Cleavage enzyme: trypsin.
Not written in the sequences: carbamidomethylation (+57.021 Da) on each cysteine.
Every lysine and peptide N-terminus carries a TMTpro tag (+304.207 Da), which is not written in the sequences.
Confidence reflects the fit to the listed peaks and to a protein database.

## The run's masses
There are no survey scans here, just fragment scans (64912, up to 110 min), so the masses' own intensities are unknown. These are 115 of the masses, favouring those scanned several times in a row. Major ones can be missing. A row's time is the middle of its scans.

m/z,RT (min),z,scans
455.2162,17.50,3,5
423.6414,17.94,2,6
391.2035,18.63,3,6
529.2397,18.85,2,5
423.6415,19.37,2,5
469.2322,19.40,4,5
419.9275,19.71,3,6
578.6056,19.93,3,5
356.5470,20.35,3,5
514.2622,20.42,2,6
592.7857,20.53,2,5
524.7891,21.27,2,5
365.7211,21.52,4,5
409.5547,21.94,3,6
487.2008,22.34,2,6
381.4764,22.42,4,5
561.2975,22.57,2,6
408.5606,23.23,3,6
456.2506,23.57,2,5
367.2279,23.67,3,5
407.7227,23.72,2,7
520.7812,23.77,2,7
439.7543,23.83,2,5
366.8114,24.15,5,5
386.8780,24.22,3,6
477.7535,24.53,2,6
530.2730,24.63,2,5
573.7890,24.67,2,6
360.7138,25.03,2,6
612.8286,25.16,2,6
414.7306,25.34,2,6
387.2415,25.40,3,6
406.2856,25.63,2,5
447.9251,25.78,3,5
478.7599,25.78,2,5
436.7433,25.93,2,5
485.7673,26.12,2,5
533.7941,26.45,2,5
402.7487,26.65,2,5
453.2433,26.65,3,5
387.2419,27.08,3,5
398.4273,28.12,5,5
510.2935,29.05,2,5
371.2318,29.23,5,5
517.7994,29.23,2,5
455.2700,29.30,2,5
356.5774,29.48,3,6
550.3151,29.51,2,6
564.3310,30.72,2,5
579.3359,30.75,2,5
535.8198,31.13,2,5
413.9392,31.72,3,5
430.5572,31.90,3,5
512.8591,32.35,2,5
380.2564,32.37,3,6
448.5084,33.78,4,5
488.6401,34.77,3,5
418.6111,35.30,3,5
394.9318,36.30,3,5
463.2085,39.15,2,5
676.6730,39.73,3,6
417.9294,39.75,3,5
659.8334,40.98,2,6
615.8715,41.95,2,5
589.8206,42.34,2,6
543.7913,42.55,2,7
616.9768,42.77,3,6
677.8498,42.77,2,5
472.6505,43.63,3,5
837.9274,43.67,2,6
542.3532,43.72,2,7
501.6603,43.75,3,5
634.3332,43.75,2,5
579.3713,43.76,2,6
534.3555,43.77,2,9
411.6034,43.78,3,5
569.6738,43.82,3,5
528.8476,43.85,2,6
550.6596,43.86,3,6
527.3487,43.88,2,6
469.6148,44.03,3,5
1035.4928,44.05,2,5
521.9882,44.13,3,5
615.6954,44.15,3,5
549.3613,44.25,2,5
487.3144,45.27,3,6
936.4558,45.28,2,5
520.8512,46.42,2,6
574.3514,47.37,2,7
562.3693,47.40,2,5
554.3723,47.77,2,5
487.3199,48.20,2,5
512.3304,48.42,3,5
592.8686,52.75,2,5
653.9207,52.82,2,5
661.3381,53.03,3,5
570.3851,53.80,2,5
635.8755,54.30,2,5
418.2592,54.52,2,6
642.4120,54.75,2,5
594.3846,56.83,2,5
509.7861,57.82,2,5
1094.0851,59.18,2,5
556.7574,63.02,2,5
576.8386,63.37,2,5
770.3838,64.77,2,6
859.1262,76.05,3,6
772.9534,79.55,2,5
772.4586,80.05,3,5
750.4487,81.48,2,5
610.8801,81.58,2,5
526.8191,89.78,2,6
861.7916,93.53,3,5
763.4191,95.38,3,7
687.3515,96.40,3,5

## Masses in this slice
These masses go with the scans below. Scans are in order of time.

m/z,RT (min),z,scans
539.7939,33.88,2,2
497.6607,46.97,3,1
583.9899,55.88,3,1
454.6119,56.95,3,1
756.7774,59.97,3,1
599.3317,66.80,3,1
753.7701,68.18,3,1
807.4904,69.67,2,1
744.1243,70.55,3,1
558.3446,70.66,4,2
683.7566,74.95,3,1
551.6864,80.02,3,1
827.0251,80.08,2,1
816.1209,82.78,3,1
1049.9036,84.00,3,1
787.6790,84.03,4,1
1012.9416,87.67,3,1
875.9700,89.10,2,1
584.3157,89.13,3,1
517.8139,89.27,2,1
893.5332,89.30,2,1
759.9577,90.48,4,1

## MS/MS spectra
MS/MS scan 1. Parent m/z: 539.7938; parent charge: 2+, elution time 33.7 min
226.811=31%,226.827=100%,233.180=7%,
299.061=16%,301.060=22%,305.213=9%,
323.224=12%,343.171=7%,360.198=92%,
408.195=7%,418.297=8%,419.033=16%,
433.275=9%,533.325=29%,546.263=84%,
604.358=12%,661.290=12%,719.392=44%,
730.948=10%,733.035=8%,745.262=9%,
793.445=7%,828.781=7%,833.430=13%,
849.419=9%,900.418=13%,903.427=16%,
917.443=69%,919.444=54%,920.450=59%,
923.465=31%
Ranked matches:
1. IN[+0.9840]ADNAR, 95%
2. LN[+0.9840]ADNAR, 5%
I/L variants: identical fragment masses.
Assigned peaks (best match):
mz,ion
305.213,intact tag
343.171,y3-NH3
360.198,y3
418.297,b1
533.325,b2
546.263,y5
604.358,b3
661.290,y6
719.392,b4
833.430,b5

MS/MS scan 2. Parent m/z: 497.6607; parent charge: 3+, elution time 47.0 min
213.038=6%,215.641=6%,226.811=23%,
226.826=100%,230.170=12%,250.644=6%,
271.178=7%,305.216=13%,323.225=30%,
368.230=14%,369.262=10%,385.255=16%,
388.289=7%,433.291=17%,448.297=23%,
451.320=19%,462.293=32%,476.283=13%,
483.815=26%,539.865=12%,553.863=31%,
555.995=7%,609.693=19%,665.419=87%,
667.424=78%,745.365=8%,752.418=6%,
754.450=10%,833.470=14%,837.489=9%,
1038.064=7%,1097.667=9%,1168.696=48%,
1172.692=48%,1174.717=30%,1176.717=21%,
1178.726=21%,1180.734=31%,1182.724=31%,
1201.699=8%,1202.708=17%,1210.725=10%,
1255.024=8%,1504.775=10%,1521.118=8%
Ranked matches:
1. KQQLPIR, 35%
Assigned peaks:
mz,ion
271.178,y2-NH3
305.216,intact tag
368.230,y3-NH3
369.262,b1++
385.255,y3
433.291,b2++
553.863,b4++
754.450,y6

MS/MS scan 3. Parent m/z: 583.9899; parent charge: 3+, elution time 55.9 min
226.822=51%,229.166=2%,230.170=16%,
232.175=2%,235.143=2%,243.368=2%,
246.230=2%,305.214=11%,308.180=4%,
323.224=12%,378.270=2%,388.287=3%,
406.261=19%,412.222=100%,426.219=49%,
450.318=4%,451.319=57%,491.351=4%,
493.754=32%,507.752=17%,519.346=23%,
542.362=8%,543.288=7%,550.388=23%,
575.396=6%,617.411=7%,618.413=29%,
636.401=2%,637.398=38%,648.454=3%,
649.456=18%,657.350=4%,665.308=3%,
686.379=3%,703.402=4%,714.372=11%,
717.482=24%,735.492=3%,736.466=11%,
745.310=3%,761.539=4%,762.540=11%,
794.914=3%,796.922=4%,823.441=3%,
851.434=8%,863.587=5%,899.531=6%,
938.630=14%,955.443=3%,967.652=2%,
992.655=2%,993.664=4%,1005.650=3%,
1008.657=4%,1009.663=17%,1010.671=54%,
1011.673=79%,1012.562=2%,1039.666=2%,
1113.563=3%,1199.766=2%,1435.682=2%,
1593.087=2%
Ranked matches:
1. Q[-17.0265]PGSGHYVWK, 70%
Assigned peaks:
mz,ion
305.214,intact tag
426.219,b6++
451.319,y1
507.752,b7++
637.398,y2
657.350,b4
686.379,a5
714.372,b5
736.466,y3
823.441,a6
851.434,b6
899.531,y4
1113.563,b8

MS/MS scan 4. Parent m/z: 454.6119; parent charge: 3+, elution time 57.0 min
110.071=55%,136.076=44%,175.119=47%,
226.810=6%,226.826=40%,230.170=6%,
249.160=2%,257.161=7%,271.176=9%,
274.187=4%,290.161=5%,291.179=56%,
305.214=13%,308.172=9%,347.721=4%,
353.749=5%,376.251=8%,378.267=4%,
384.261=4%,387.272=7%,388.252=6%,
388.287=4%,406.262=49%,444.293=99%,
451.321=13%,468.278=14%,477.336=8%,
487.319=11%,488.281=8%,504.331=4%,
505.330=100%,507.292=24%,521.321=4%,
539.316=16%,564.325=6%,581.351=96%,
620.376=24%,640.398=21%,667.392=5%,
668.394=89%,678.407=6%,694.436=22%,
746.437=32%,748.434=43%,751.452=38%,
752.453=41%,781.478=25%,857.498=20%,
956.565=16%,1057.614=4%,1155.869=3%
Ranked matches:
1. TVYIHGLVR, 99%
Assigned peaks:
mz,ion
110.071,immonium H
136.076,immonium Y
175.119,y1
257.161,y2-NH3
274.187,y2
291.179,y5++
305.214,intact tag
308.172,IHG internal
347.721,y6++
378.267,a1
387.272,y3
406.262,b1
444.293,y4
477.336,a2
487.319,b2-H2O
488.281,b6++
505.330,b2
564.325,y5-NH3
581.351,y5
640.398,a3
668.394,b3
694.436,y6
781.478,b4
857.498,y7
956.565,y8

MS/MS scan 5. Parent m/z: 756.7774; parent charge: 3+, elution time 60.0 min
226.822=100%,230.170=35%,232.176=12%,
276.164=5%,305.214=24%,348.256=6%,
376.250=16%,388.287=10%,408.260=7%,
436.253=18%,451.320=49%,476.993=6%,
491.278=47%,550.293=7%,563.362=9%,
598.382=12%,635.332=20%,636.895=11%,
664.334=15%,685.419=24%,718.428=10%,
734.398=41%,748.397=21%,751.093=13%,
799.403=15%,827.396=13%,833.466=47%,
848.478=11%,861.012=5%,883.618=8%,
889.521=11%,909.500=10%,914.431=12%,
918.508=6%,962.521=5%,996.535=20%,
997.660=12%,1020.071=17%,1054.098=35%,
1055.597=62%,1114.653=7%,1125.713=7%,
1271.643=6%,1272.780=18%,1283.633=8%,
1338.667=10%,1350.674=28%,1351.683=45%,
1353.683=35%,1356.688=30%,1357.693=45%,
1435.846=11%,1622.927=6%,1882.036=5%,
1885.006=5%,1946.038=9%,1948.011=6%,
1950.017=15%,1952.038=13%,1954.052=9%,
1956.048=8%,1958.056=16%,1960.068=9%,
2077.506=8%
Ranked matches:
1. ADGSVVYFQNKK, 99%
Assigned peaks:
mz,ion
305.214,intact tag
348.256,a1
376.250,b1
451.320,y1
491.278,b2
563.362,y4++
635.332,b4
636.895,y5++
718.428,y6++
734.398,b5
751.093,precursor-NH3+++
833.466,b6
861.012,y9++
883.618,y2
889.521,y10++
909.500,b11++
996.535,b7
997.660,y3
1125.713,y4
1271.643,b9
1272.780,y5
1435.846,y6
Apparently also in the isolation window: MNNYSFK [z=2] - b2 550.293, y2 598.382, b3 664.334, y3 685.419, b4 827.396, y4 848.478, b5 914.431, y5 962.521

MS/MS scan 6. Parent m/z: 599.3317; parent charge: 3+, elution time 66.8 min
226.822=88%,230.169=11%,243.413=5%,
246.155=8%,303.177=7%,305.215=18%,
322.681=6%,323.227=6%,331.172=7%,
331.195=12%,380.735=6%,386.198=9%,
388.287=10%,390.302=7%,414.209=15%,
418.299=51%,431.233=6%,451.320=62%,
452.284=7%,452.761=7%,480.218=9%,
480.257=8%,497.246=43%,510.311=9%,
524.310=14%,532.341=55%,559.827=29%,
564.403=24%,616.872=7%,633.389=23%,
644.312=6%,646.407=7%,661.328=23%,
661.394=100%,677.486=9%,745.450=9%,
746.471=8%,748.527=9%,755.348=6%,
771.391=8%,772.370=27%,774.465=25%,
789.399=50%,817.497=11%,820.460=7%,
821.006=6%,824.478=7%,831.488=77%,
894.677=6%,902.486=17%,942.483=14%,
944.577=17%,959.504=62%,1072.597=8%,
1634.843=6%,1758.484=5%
Ranked matches: unknown

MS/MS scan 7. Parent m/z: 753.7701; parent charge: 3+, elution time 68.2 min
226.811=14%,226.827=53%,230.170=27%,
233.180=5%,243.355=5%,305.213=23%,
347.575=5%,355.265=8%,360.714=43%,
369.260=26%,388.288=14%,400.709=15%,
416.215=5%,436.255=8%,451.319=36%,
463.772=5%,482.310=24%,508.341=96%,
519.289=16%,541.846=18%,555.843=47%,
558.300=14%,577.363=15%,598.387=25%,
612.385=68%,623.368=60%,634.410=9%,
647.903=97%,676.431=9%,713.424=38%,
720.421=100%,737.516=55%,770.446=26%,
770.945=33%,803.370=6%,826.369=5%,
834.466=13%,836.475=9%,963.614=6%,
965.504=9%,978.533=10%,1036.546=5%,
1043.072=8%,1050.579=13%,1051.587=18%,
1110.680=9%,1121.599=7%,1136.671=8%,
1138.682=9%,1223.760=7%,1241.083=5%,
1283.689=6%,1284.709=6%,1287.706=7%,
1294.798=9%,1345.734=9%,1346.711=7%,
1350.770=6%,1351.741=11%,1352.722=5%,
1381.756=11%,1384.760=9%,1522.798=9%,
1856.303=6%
Ranked matches: none found

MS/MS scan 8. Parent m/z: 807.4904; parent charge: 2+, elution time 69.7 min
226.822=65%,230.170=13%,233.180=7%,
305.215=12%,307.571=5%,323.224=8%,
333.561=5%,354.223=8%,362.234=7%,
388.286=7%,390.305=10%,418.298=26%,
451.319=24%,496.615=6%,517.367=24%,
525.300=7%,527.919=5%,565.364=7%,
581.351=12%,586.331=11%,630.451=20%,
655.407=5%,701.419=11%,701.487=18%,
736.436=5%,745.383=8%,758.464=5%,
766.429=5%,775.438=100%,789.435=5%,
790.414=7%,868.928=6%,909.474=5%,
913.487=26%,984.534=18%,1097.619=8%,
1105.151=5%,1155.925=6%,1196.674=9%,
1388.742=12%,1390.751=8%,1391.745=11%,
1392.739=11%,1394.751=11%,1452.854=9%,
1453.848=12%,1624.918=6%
Ranked matches:
1. IVIAPDSYK, 99%
Assigned peaks:
mz,ion
305.215,intact tag
390.305,a1
418.298,b1
451.319,y1
517.367,b2
630.451,b3
701.419,y3
701.487,b4
913.487,y5
984.534,y6
1097.619,y7
1196.674,y8

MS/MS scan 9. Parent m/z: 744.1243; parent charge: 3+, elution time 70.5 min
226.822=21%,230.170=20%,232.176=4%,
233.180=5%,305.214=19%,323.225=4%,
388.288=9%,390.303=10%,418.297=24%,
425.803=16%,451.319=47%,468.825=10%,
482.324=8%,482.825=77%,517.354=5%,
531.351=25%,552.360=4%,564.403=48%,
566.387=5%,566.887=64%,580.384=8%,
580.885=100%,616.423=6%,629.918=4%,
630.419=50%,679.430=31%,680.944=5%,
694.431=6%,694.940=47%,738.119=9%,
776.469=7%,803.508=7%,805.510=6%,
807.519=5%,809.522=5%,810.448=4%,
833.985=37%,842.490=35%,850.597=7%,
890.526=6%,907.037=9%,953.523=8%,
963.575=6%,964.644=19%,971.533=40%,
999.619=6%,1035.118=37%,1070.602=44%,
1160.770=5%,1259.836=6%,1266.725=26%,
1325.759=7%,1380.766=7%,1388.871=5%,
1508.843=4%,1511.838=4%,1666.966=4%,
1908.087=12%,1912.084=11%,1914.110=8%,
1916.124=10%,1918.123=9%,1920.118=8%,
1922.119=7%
Ranked matches:
1. IKNPVVEYDLK, 99%
Assigned peaks:
mz,ion
305.214,intact tag
390.303,a1
418.297,b1
425.803,b2++
451.319,y1
482.825,b3++
531.351,b4++
564.403,y2
580.885,b5++
630.419,b6++
679.430,y3
694.940,b7++
738.119,precursor-H2O+++
776.469,b8++
833.985,b9++
842.490,y4
850.597,b2
890.526,b10++
907.037,y10++
953.523,y5-H2O
964.644,b3
971.533,y5
1070.602,y6
1160.770,b5
1259.836,b6
1266.725,y8
1380.766,y9
1388.871,b7
1666.966,b9

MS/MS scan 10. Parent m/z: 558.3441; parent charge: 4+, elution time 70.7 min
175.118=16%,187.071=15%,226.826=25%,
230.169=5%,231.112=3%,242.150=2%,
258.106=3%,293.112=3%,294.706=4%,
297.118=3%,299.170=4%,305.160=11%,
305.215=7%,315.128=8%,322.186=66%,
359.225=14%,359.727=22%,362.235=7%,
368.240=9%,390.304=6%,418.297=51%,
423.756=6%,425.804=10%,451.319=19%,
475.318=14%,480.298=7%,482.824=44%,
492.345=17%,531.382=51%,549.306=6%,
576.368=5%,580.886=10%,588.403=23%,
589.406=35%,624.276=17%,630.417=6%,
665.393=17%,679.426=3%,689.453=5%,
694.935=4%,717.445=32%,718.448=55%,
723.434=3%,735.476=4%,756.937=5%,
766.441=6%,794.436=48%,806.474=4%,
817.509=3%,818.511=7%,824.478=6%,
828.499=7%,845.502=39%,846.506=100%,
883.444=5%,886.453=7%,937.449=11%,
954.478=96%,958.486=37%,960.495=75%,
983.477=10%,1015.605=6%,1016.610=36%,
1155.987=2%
The same neutral mass as scan 9, in a different charge state and at about the same time. Shared peaks include that scan's b1, b2++, b3++, b5++, b6++, b7++, y1 and y3.
Ranked matches:
1. IKNPVVEYDLK, 90%
Assigned peaks:
mz,ion
305.215,intact tag
390.304,a1
418.297,b1
425.804,b2++
451.319,y1
482.824,b3++
580.886,b5++
630.417,b6++
679.426,y3
694.935,b7++
824.478,y4-H2O

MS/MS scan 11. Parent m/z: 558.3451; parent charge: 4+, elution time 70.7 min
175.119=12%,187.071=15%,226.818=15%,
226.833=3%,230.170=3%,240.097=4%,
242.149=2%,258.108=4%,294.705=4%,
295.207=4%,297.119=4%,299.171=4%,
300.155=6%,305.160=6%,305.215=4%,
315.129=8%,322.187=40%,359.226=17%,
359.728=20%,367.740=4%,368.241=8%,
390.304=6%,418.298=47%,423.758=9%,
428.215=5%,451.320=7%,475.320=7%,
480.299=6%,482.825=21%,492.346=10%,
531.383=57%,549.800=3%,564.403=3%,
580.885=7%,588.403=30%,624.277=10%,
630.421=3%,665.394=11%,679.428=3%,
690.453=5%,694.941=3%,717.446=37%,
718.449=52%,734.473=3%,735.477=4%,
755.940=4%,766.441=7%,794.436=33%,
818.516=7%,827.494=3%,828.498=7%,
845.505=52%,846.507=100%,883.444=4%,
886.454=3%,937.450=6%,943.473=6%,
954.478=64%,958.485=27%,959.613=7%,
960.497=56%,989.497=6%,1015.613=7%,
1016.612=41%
Same neutral mass as scan 9, at another charge and at about the same time. Recurring here: scan 9's b1, b3++, b5++, b6++, b7++, y1, y2 and y3.
Ranked matches:
1. IKNPVVEYDLK, 90%
Assigned peaks:
mz,ion
305.215,intact tag
390.304,a1
418.298,b1
451.320,y1
482.825,b3++
564.403,y2
580.885,b5++
630.421,b6++
679.428,y3
694.941,b7++

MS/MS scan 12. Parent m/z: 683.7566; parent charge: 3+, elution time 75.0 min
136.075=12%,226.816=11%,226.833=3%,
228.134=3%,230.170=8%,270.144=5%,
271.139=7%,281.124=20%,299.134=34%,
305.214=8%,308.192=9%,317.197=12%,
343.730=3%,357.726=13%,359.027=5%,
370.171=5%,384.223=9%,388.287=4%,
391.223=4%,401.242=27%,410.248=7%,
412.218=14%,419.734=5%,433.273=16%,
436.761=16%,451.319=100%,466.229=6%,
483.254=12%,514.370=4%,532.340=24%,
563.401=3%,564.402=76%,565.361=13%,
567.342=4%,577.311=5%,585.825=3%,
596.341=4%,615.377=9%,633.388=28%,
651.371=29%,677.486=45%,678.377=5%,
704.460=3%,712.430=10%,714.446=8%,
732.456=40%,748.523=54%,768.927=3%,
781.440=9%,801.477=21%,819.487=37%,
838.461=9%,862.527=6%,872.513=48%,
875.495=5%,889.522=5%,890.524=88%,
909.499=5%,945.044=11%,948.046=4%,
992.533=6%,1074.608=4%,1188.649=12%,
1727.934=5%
Ranked matches:
1. QVTVSAPSNIALIK, 99%
Assigned peaks:
mz,ion
228.134,NI internal
281.124,PSN-H2O internal
299.134,PSN internal
305.214,intact tag
370.171,APSN internal
412.218,PSNI internal
433.273,b1
451.319,y1
483.254,PSNIA internal
532.340,b2
564.402,y2
596.341,PSNIAL internal
615.377,b3-H2O
633.388,b3
677.486,y3
704.460,a4
714.446,b4-H2O
732.456,b4
748.523,y4
801.477,b5-H2O
819.487,b5
862.527,a6
872.513,b6-H2O
890.524,b6
1074.608,b8
1188.649,b9
Apparently also in the isolation window: YVDVGATYYFNK [z=3] - y2 565.361, b2 567.342, y3 712.430, b4 781.440, b5 838.461, y4 875.495, b6 909.499

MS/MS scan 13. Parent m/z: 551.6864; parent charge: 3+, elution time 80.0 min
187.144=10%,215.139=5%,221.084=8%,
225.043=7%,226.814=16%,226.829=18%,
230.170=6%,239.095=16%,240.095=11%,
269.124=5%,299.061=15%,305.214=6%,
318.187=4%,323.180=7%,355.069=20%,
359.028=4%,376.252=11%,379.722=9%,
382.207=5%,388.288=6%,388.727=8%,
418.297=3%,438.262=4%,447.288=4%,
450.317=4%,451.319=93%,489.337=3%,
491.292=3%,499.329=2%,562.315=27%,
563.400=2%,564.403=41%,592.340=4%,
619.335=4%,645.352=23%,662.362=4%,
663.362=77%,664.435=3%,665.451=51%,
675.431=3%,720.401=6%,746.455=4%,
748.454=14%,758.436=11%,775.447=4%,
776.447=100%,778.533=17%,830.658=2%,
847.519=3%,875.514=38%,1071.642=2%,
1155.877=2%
Ranked matches:
1. AADTLVITLK, 99%
Assigned peaks:
mz,ion
187.144,TL-CO internal
215.139,TL internal
305.214,intact tag
376.252,b1
447.288,b2
451.319,y1
562.315,b3
564.403,y2
645.352,b4-H2O
663.362,b4
665.451,y3
748.454,a5
758.436,b5-H2O
776.447,b5
778.533,y4
847.519,a6
875.514,b6
1071.642,b8-H2O

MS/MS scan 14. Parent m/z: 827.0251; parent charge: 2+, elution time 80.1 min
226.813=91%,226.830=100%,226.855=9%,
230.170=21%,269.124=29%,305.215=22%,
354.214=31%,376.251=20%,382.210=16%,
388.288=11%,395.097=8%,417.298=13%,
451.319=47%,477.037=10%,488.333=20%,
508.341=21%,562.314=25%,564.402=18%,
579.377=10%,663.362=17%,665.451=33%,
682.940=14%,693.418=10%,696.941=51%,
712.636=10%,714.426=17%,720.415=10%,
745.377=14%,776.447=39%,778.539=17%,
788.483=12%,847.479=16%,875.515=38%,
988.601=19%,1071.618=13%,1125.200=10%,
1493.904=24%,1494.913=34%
Same neutral mass as scan 13, in a different charge state and at about the same time. Shared peaks include that scan's b3, b4, b5, b6, y1, y2, y3 and y4.
Ranked matches:
1. AADTLVITLK, 99%
Assigned peaks:
mz,ion
305.215,intact tag
376.251,b1
451.319,y1
562.314,b3
564.402,y2
663.362,b4
665.451,y3
776.447,b5
778.539,y4
875.515,b6
988.601,b7

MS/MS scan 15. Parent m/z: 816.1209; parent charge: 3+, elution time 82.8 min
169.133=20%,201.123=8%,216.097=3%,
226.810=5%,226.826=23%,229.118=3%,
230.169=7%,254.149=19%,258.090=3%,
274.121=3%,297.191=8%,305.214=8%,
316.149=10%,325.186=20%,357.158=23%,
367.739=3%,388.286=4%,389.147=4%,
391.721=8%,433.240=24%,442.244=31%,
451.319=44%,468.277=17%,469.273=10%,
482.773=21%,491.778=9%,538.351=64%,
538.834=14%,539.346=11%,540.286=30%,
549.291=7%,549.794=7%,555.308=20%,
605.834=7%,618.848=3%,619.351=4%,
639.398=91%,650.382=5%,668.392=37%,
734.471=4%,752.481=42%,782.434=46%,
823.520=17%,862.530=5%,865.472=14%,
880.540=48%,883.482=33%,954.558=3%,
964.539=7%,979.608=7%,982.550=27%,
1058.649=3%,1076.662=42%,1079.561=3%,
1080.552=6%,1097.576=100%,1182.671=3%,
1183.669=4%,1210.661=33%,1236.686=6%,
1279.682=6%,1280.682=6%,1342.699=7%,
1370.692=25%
Ranked matches:
1. YSLNTVDICPVGALTSK, 99%
Assigned peaks:
mz,ion
201.123,SL internal
216.097,NT internal
229.118,DI internal
254.149,PVG internal
258.090,CP internal
274.121,IC internal
305.214,intact tag
316.149,TVD internal
325.186,PVGA internal
357.158,CPV internal
367.739,y4-H2O++
389.147,DIC internal
451.319,y1
468.277,b1
538.351,y2
538.834,y8++
555.308,b2
618.848,y9++
619.351,y9++ 13C
639.398,y3
650.382,b3-H2O
668.392,b3
734.471,y4-H2O
752.481,y4
782.434,b4
823.520,y5
862.530,y6-H2O
865.472,b5-H2O
880.540,y6
883.482,b5
954.558,a6
964.539,b6-H2O
979.608,y7
982.550,b6
1058.649,y8-H2O
1076.662,y8
1079.561,b7-H2O
1080.552,b7-NH3
1097.576,b7
1182.671,a8
1183.669,a8 13C
1210.661,b8
1236.686,y9
1342.699,a9
1370.692,b9

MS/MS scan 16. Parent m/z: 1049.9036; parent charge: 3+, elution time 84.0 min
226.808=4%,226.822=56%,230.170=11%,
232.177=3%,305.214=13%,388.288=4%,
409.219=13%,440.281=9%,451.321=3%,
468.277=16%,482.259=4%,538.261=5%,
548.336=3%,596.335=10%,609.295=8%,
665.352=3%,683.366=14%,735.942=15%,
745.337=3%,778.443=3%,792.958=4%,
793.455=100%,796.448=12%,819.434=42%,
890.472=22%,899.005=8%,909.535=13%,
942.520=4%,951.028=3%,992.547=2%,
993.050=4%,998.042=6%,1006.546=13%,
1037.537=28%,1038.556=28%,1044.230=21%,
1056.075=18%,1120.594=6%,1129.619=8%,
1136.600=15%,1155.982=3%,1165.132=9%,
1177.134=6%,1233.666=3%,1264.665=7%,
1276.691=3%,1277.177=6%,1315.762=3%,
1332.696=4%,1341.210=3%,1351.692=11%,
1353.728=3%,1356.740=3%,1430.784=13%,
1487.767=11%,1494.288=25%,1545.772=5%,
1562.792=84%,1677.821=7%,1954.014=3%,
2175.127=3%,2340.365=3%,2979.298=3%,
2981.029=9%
Ranked matches:
1. YQSLLEKDPNSQVFAPLAEAYR, 99%
Assigned peaks:
mz,ion
305.214,intact tag
409.219,y3
440.281,a1
468.277,b1
482.259,PLAEA internal
538.261,y4
548.336,KD internal
596.335,b2
609.295,y5
665.352,b3-H2O
683.366,b3
735.942,b7++
778.443,b4-H2O
793.455,b8++
796.448,b4
819.434,y7
890.472,y8
899.005,b10++
909.535,b5
942.520,b11++
998.042,b12-NH3++
1006.546,b12++
1037.537,y9
1044.230,precursor-NH3+++
1056.075,b13++
1129.619,b14++
1136.600,y10
1165.132,b15++
1264.665,y11
1276.691,y20++
1351.692,y12
1545.772,y14-NH3
1562.792,y14
1677.821,y15

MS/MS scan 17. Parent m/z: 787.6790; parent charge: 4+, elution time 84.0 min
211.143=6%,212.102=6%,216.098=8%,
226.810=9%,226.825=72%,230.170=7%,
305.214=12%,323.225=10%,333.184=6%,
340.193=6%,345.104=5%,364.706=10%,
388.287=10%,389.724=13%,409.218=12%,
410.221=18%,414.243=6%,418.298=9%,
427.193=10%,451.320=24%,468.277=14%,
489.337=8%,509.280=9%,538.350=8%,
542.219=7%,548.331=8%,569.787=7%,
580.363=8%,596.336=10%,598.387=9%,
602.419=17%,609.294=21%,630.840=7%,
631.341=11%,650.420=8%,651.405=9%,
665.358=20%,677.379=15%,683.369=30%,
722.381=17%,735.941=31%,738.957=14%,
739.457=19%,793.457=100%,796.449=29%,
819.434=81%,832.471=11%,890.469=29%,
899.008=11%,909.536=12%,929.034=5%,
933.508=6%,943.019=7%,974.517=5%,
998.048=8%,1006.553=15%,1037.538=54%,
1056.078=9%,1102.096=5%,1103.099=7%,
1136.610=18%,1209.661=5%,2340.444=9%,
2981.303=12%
Same neutral mass as scan 16, in a different charge state and at about the same time. The peaks in common include scan 16's b12++, b13++, y3, y5, y7, y8, y9 and y10.
Ranked matches:
1. YQSLLEKDPNSQVFAPLAEAYR, 99%
Assigned peaks:
mz,ion
211.143,PL internal
212.102,PN internal
216.098,QS internal
305.214,intact tag
409.218,y3
410.221,y7++
427.193,PNSQ internal
468.277,b1
548.331,KD internal
596.336,b2
609.294,y5
665.358,b3-H2O
677.379,EKD internal
683.369,b3
722.381,y6
735.941,b7++
793.457,b8++
796.449,b4
819.434,y7
890.469,y8
899.008,b10++
909.536,b5
933.508,b11-H2O++
998.048,b12-NH3++
1006.553,b12++
1037.538,y9
1056.078,b13++
1136.610,y10

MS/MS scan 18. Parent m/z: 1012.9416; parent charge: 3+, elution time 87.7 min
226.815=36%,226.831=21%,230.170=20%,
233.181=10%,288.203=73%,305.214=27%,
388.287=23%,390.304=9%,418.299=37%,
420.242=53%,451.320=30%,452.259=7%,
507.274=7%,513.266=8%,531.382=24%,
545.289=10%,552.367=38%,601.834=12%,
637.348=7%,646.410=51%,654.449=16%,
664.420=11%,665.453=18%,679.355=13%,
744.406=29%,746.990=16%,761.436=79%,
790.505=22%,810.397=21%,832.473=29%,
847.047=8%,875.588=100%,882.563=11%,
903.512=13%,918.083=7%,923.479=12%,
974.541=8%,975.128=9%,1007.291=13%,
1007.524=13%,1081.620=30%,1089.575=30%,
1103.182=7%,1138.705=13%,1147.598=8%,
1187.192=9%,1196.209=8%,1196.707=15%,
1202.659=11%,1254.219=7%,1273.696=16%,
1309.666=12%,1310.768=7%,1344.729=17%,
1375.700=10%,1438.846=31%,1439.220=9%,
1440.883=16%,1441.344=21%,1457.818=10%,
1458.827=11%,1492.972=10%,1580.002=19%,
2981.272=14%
Ranked matches:
1. LLDN[+0.9840]AAADLAAISGQKPLITK, 99%
Assigned peaks:
mz,ion
305.214,intact tag
390.304,a1
418.299,b1
451.320,y1
531.382,b2
552.367,y2
646.410,b3
654.449,y6++
665.453,y3
744.406,b4-NH3
746.990,y8++
761.436,b4
790.505,y9++
832.473,b5
847.047,y10++
875.588,y5
882.563,y11++
903.512,b6
918.083,y12++
974.541,b7
1081.620,b16++
1089.575,b8
1103.182,y16++
1138.705,y17++
1196.209,y18++
1196.707,y18++ 13C
1202.659,b9
1273.696,b10
1344.729,b11
1457.818,b12
1458.827,b12 13C
1492.972,y8
1580.002,y9

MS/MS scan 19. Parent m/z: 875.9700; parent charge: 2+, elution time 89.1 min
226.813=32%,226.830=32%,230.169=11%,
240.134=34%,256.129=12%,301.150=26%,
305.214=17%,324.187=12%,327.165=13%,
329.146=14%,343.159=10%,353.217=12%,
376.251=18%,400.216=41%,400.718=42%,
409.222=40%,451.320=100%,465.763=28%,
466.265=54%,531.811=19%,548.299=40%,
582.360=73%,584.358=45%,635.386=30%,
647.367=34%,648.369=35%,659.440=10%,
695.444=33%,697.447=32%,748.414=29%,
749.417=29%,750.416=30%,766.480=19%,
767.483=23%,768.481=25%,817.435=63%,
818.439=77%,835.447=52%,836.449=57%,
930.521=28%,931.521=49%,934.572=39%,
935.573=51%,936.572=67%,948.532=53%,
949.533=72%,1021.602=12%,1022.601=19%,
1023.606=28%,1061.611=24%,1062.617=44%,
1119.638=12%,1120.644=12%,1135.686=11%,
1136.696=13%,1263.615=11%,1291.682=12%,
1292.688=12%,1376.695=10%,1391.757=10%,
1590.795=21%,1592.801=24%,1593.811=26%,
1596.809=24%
Ranked matches:
1. ALYSFDDFLISR, 90%
Assigned peaks:
mz,ion
305.214,intact tag
376.251,b1
635.386,y5
750.416,y6
1263.615,b8
1376.695,b9

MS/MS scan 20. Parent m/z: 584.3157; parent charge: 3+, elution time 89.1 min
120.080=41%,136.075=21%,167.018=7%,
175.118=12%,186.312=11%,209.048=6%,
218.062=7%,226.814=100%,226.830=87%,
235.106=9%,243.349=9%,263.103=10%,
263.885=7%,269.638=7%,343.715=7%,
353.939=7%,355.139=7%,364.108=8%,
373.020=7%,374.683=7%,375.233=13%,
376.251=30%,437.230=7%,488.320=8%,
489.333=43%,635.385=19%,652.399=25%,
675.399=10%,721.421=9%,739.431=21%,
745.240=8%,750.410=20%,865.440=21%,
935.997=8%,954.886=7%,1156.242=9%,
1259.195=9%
Same neutral mass as scan 19, at another charge and at about the same time. The peaks in common include scan 19's b1, y5 and y6.
Ranked matches:
1. ALYSFDDFLISR, 99%
Assigned peaks:
mz,ion
120.080,immonium F
136.075,immonium Y
175.118,y1
235.106,SF internal
263.103,FD internal
375.233,y3
376.251,b1
488.320,y4
489.333,b2
635.385,y5
652.399,b3
721.421,b4-H2O
739.431,b4
750.410,y6
865.440,y7

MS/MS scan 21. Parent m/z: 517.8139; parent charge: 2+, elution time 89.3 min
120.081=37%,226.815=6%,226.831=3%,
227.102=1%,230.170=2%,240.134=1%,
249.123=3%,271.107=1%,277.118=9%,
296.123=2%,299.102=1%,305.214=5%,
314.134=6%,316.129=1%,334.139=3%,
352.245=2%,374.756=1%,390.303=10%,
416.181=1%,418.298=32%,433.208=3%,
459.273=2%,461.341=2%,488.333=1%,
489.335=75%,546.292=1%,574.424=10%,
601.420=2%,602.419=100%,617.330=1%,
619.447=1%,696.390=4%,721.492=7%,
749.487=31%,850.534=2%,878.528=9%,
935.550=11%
Ranked matches: none found

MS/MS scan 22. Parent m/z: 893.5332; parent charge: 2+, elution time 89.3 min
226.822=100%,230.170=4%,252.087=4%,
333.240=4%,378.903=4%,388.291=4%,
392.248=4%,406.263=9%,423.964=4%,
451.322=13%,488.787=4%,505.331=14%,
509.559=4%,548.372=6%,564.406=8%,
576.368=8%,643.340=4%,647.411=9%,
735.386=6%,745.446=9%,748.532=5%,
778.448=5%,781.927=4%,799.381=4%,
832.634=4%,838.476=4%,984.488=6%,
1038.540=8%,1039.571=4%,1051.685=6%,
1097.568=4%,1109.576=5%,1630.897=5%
Ranked matches:
1. SDIDGFVALLK, 98%
Assigned peaks:
mz,ion
392.248,b1
451.322,y1
564.406,y2
735.386,b4
748.532,y4
1038.540,b7
1051.685,y7
1109.576,b8

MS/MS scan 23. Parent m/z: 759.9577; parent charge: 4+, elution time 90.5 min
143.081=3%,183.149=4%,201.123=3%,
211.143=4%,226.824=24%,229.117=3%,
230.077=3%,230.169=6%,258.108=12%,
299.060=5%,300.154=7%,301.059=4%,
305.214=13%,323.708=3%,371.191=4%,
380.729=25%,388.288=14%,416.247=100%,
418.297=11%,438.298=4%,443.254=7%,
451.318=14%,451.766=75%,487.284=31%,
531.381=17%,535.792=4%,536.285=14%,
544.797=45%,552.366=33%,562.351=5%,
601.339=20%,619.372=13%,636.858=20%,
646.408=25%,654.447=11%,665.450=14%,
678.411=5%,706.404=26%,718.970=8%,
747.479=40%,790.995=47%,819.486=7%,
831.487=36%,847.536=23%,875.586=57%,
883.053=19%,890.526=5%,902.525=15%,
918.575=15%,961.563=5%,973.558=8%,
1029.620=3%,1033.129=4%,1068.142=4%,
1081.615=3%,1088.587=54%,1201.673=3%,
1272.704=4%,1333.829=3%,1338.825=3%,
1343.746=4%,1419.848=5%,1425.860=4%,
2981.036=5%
The same neutral mass as scan 18, at another charge, but 3 min later. A modification may sit on another residue here, which would move the fragments between the two sites. Recurring here: that scan's b2, b3, b16++, y1, y2, y3, y5 and y6++.
Ranked matches:
1. LLDNAAADLAAISGQ[+0.9840]KPLITK, 99%
Assigned peaks:
mz,ion
143.081,AA internal
183.149,PL-CO internal
201.123,IS internal
211.143,PL internal
229.117,LD internal
230.077,DN internal
258.108,AAD internal
300.154,ADL internal
305.214,intact tag
371.191,AADL internal
418.297,b1
438.298,y5++
451.318,y1
531.381,b2
552.366,y2
562.351,Q[+0.9840]K internal
619.372,GQ[+0.9840]K internal
646.408,b3
654.447,y6++
665.450,y3
706.404,SGQ[+0.9840]K internal
718.970,y7++
747.479,y8++
790.995,y9++
831.487,b5
847.536,y10++
875.586,y5
883.053,y11++
902.525,b6
918.575,y12++
973.558,b7
1068.142,y15++
1081.615,b16++
1088.587,b8
1201.673,b9
1272.704,b10
1343.746,b11

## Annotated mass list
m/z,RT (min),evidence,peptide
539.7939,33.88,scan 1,IN[+0.9840]ADNAR
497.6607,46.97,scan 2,KQQLPIR (only a guess)
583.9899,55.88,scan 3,Q[-17.0265]PGSGHYVWK (uncertain)
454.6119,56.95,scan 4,TVYIHGLVR
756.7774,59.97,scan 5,ADGSVVYFQNKK
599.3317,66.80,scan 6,unassigned
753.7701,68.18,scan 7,unassigned
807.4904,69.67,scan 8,IVIAPDSYK
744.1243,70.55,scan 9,IKNPVVEYDLK
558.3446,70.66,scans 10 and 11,IKNPVVEYDLK
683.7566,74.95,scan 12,QVTVSAPSNIALIK
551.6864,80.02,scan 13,AADTLVITLK
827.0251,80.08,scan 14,AADTLVITLK
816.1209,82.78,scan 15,YSLNTVDICPVGALTSK
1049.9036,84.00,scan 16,YQSLLEKDPNSQVFAPLAEAYR
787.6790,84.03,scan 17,YQSLLEKDPNSQVFAPLAEAYR
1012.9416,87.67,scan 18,LLDN[+0.9840]AAADLAAISGQKPLITK
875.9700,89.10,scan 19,ALYSFDDFLISR
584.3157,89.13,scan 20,ALYSFDDFLISR
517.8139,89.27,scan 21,unassigned
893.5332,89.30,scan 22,SDIDGFVALLK
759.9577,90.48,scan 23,LLDNAAADLAAISGQ[+0.9840]KPLITK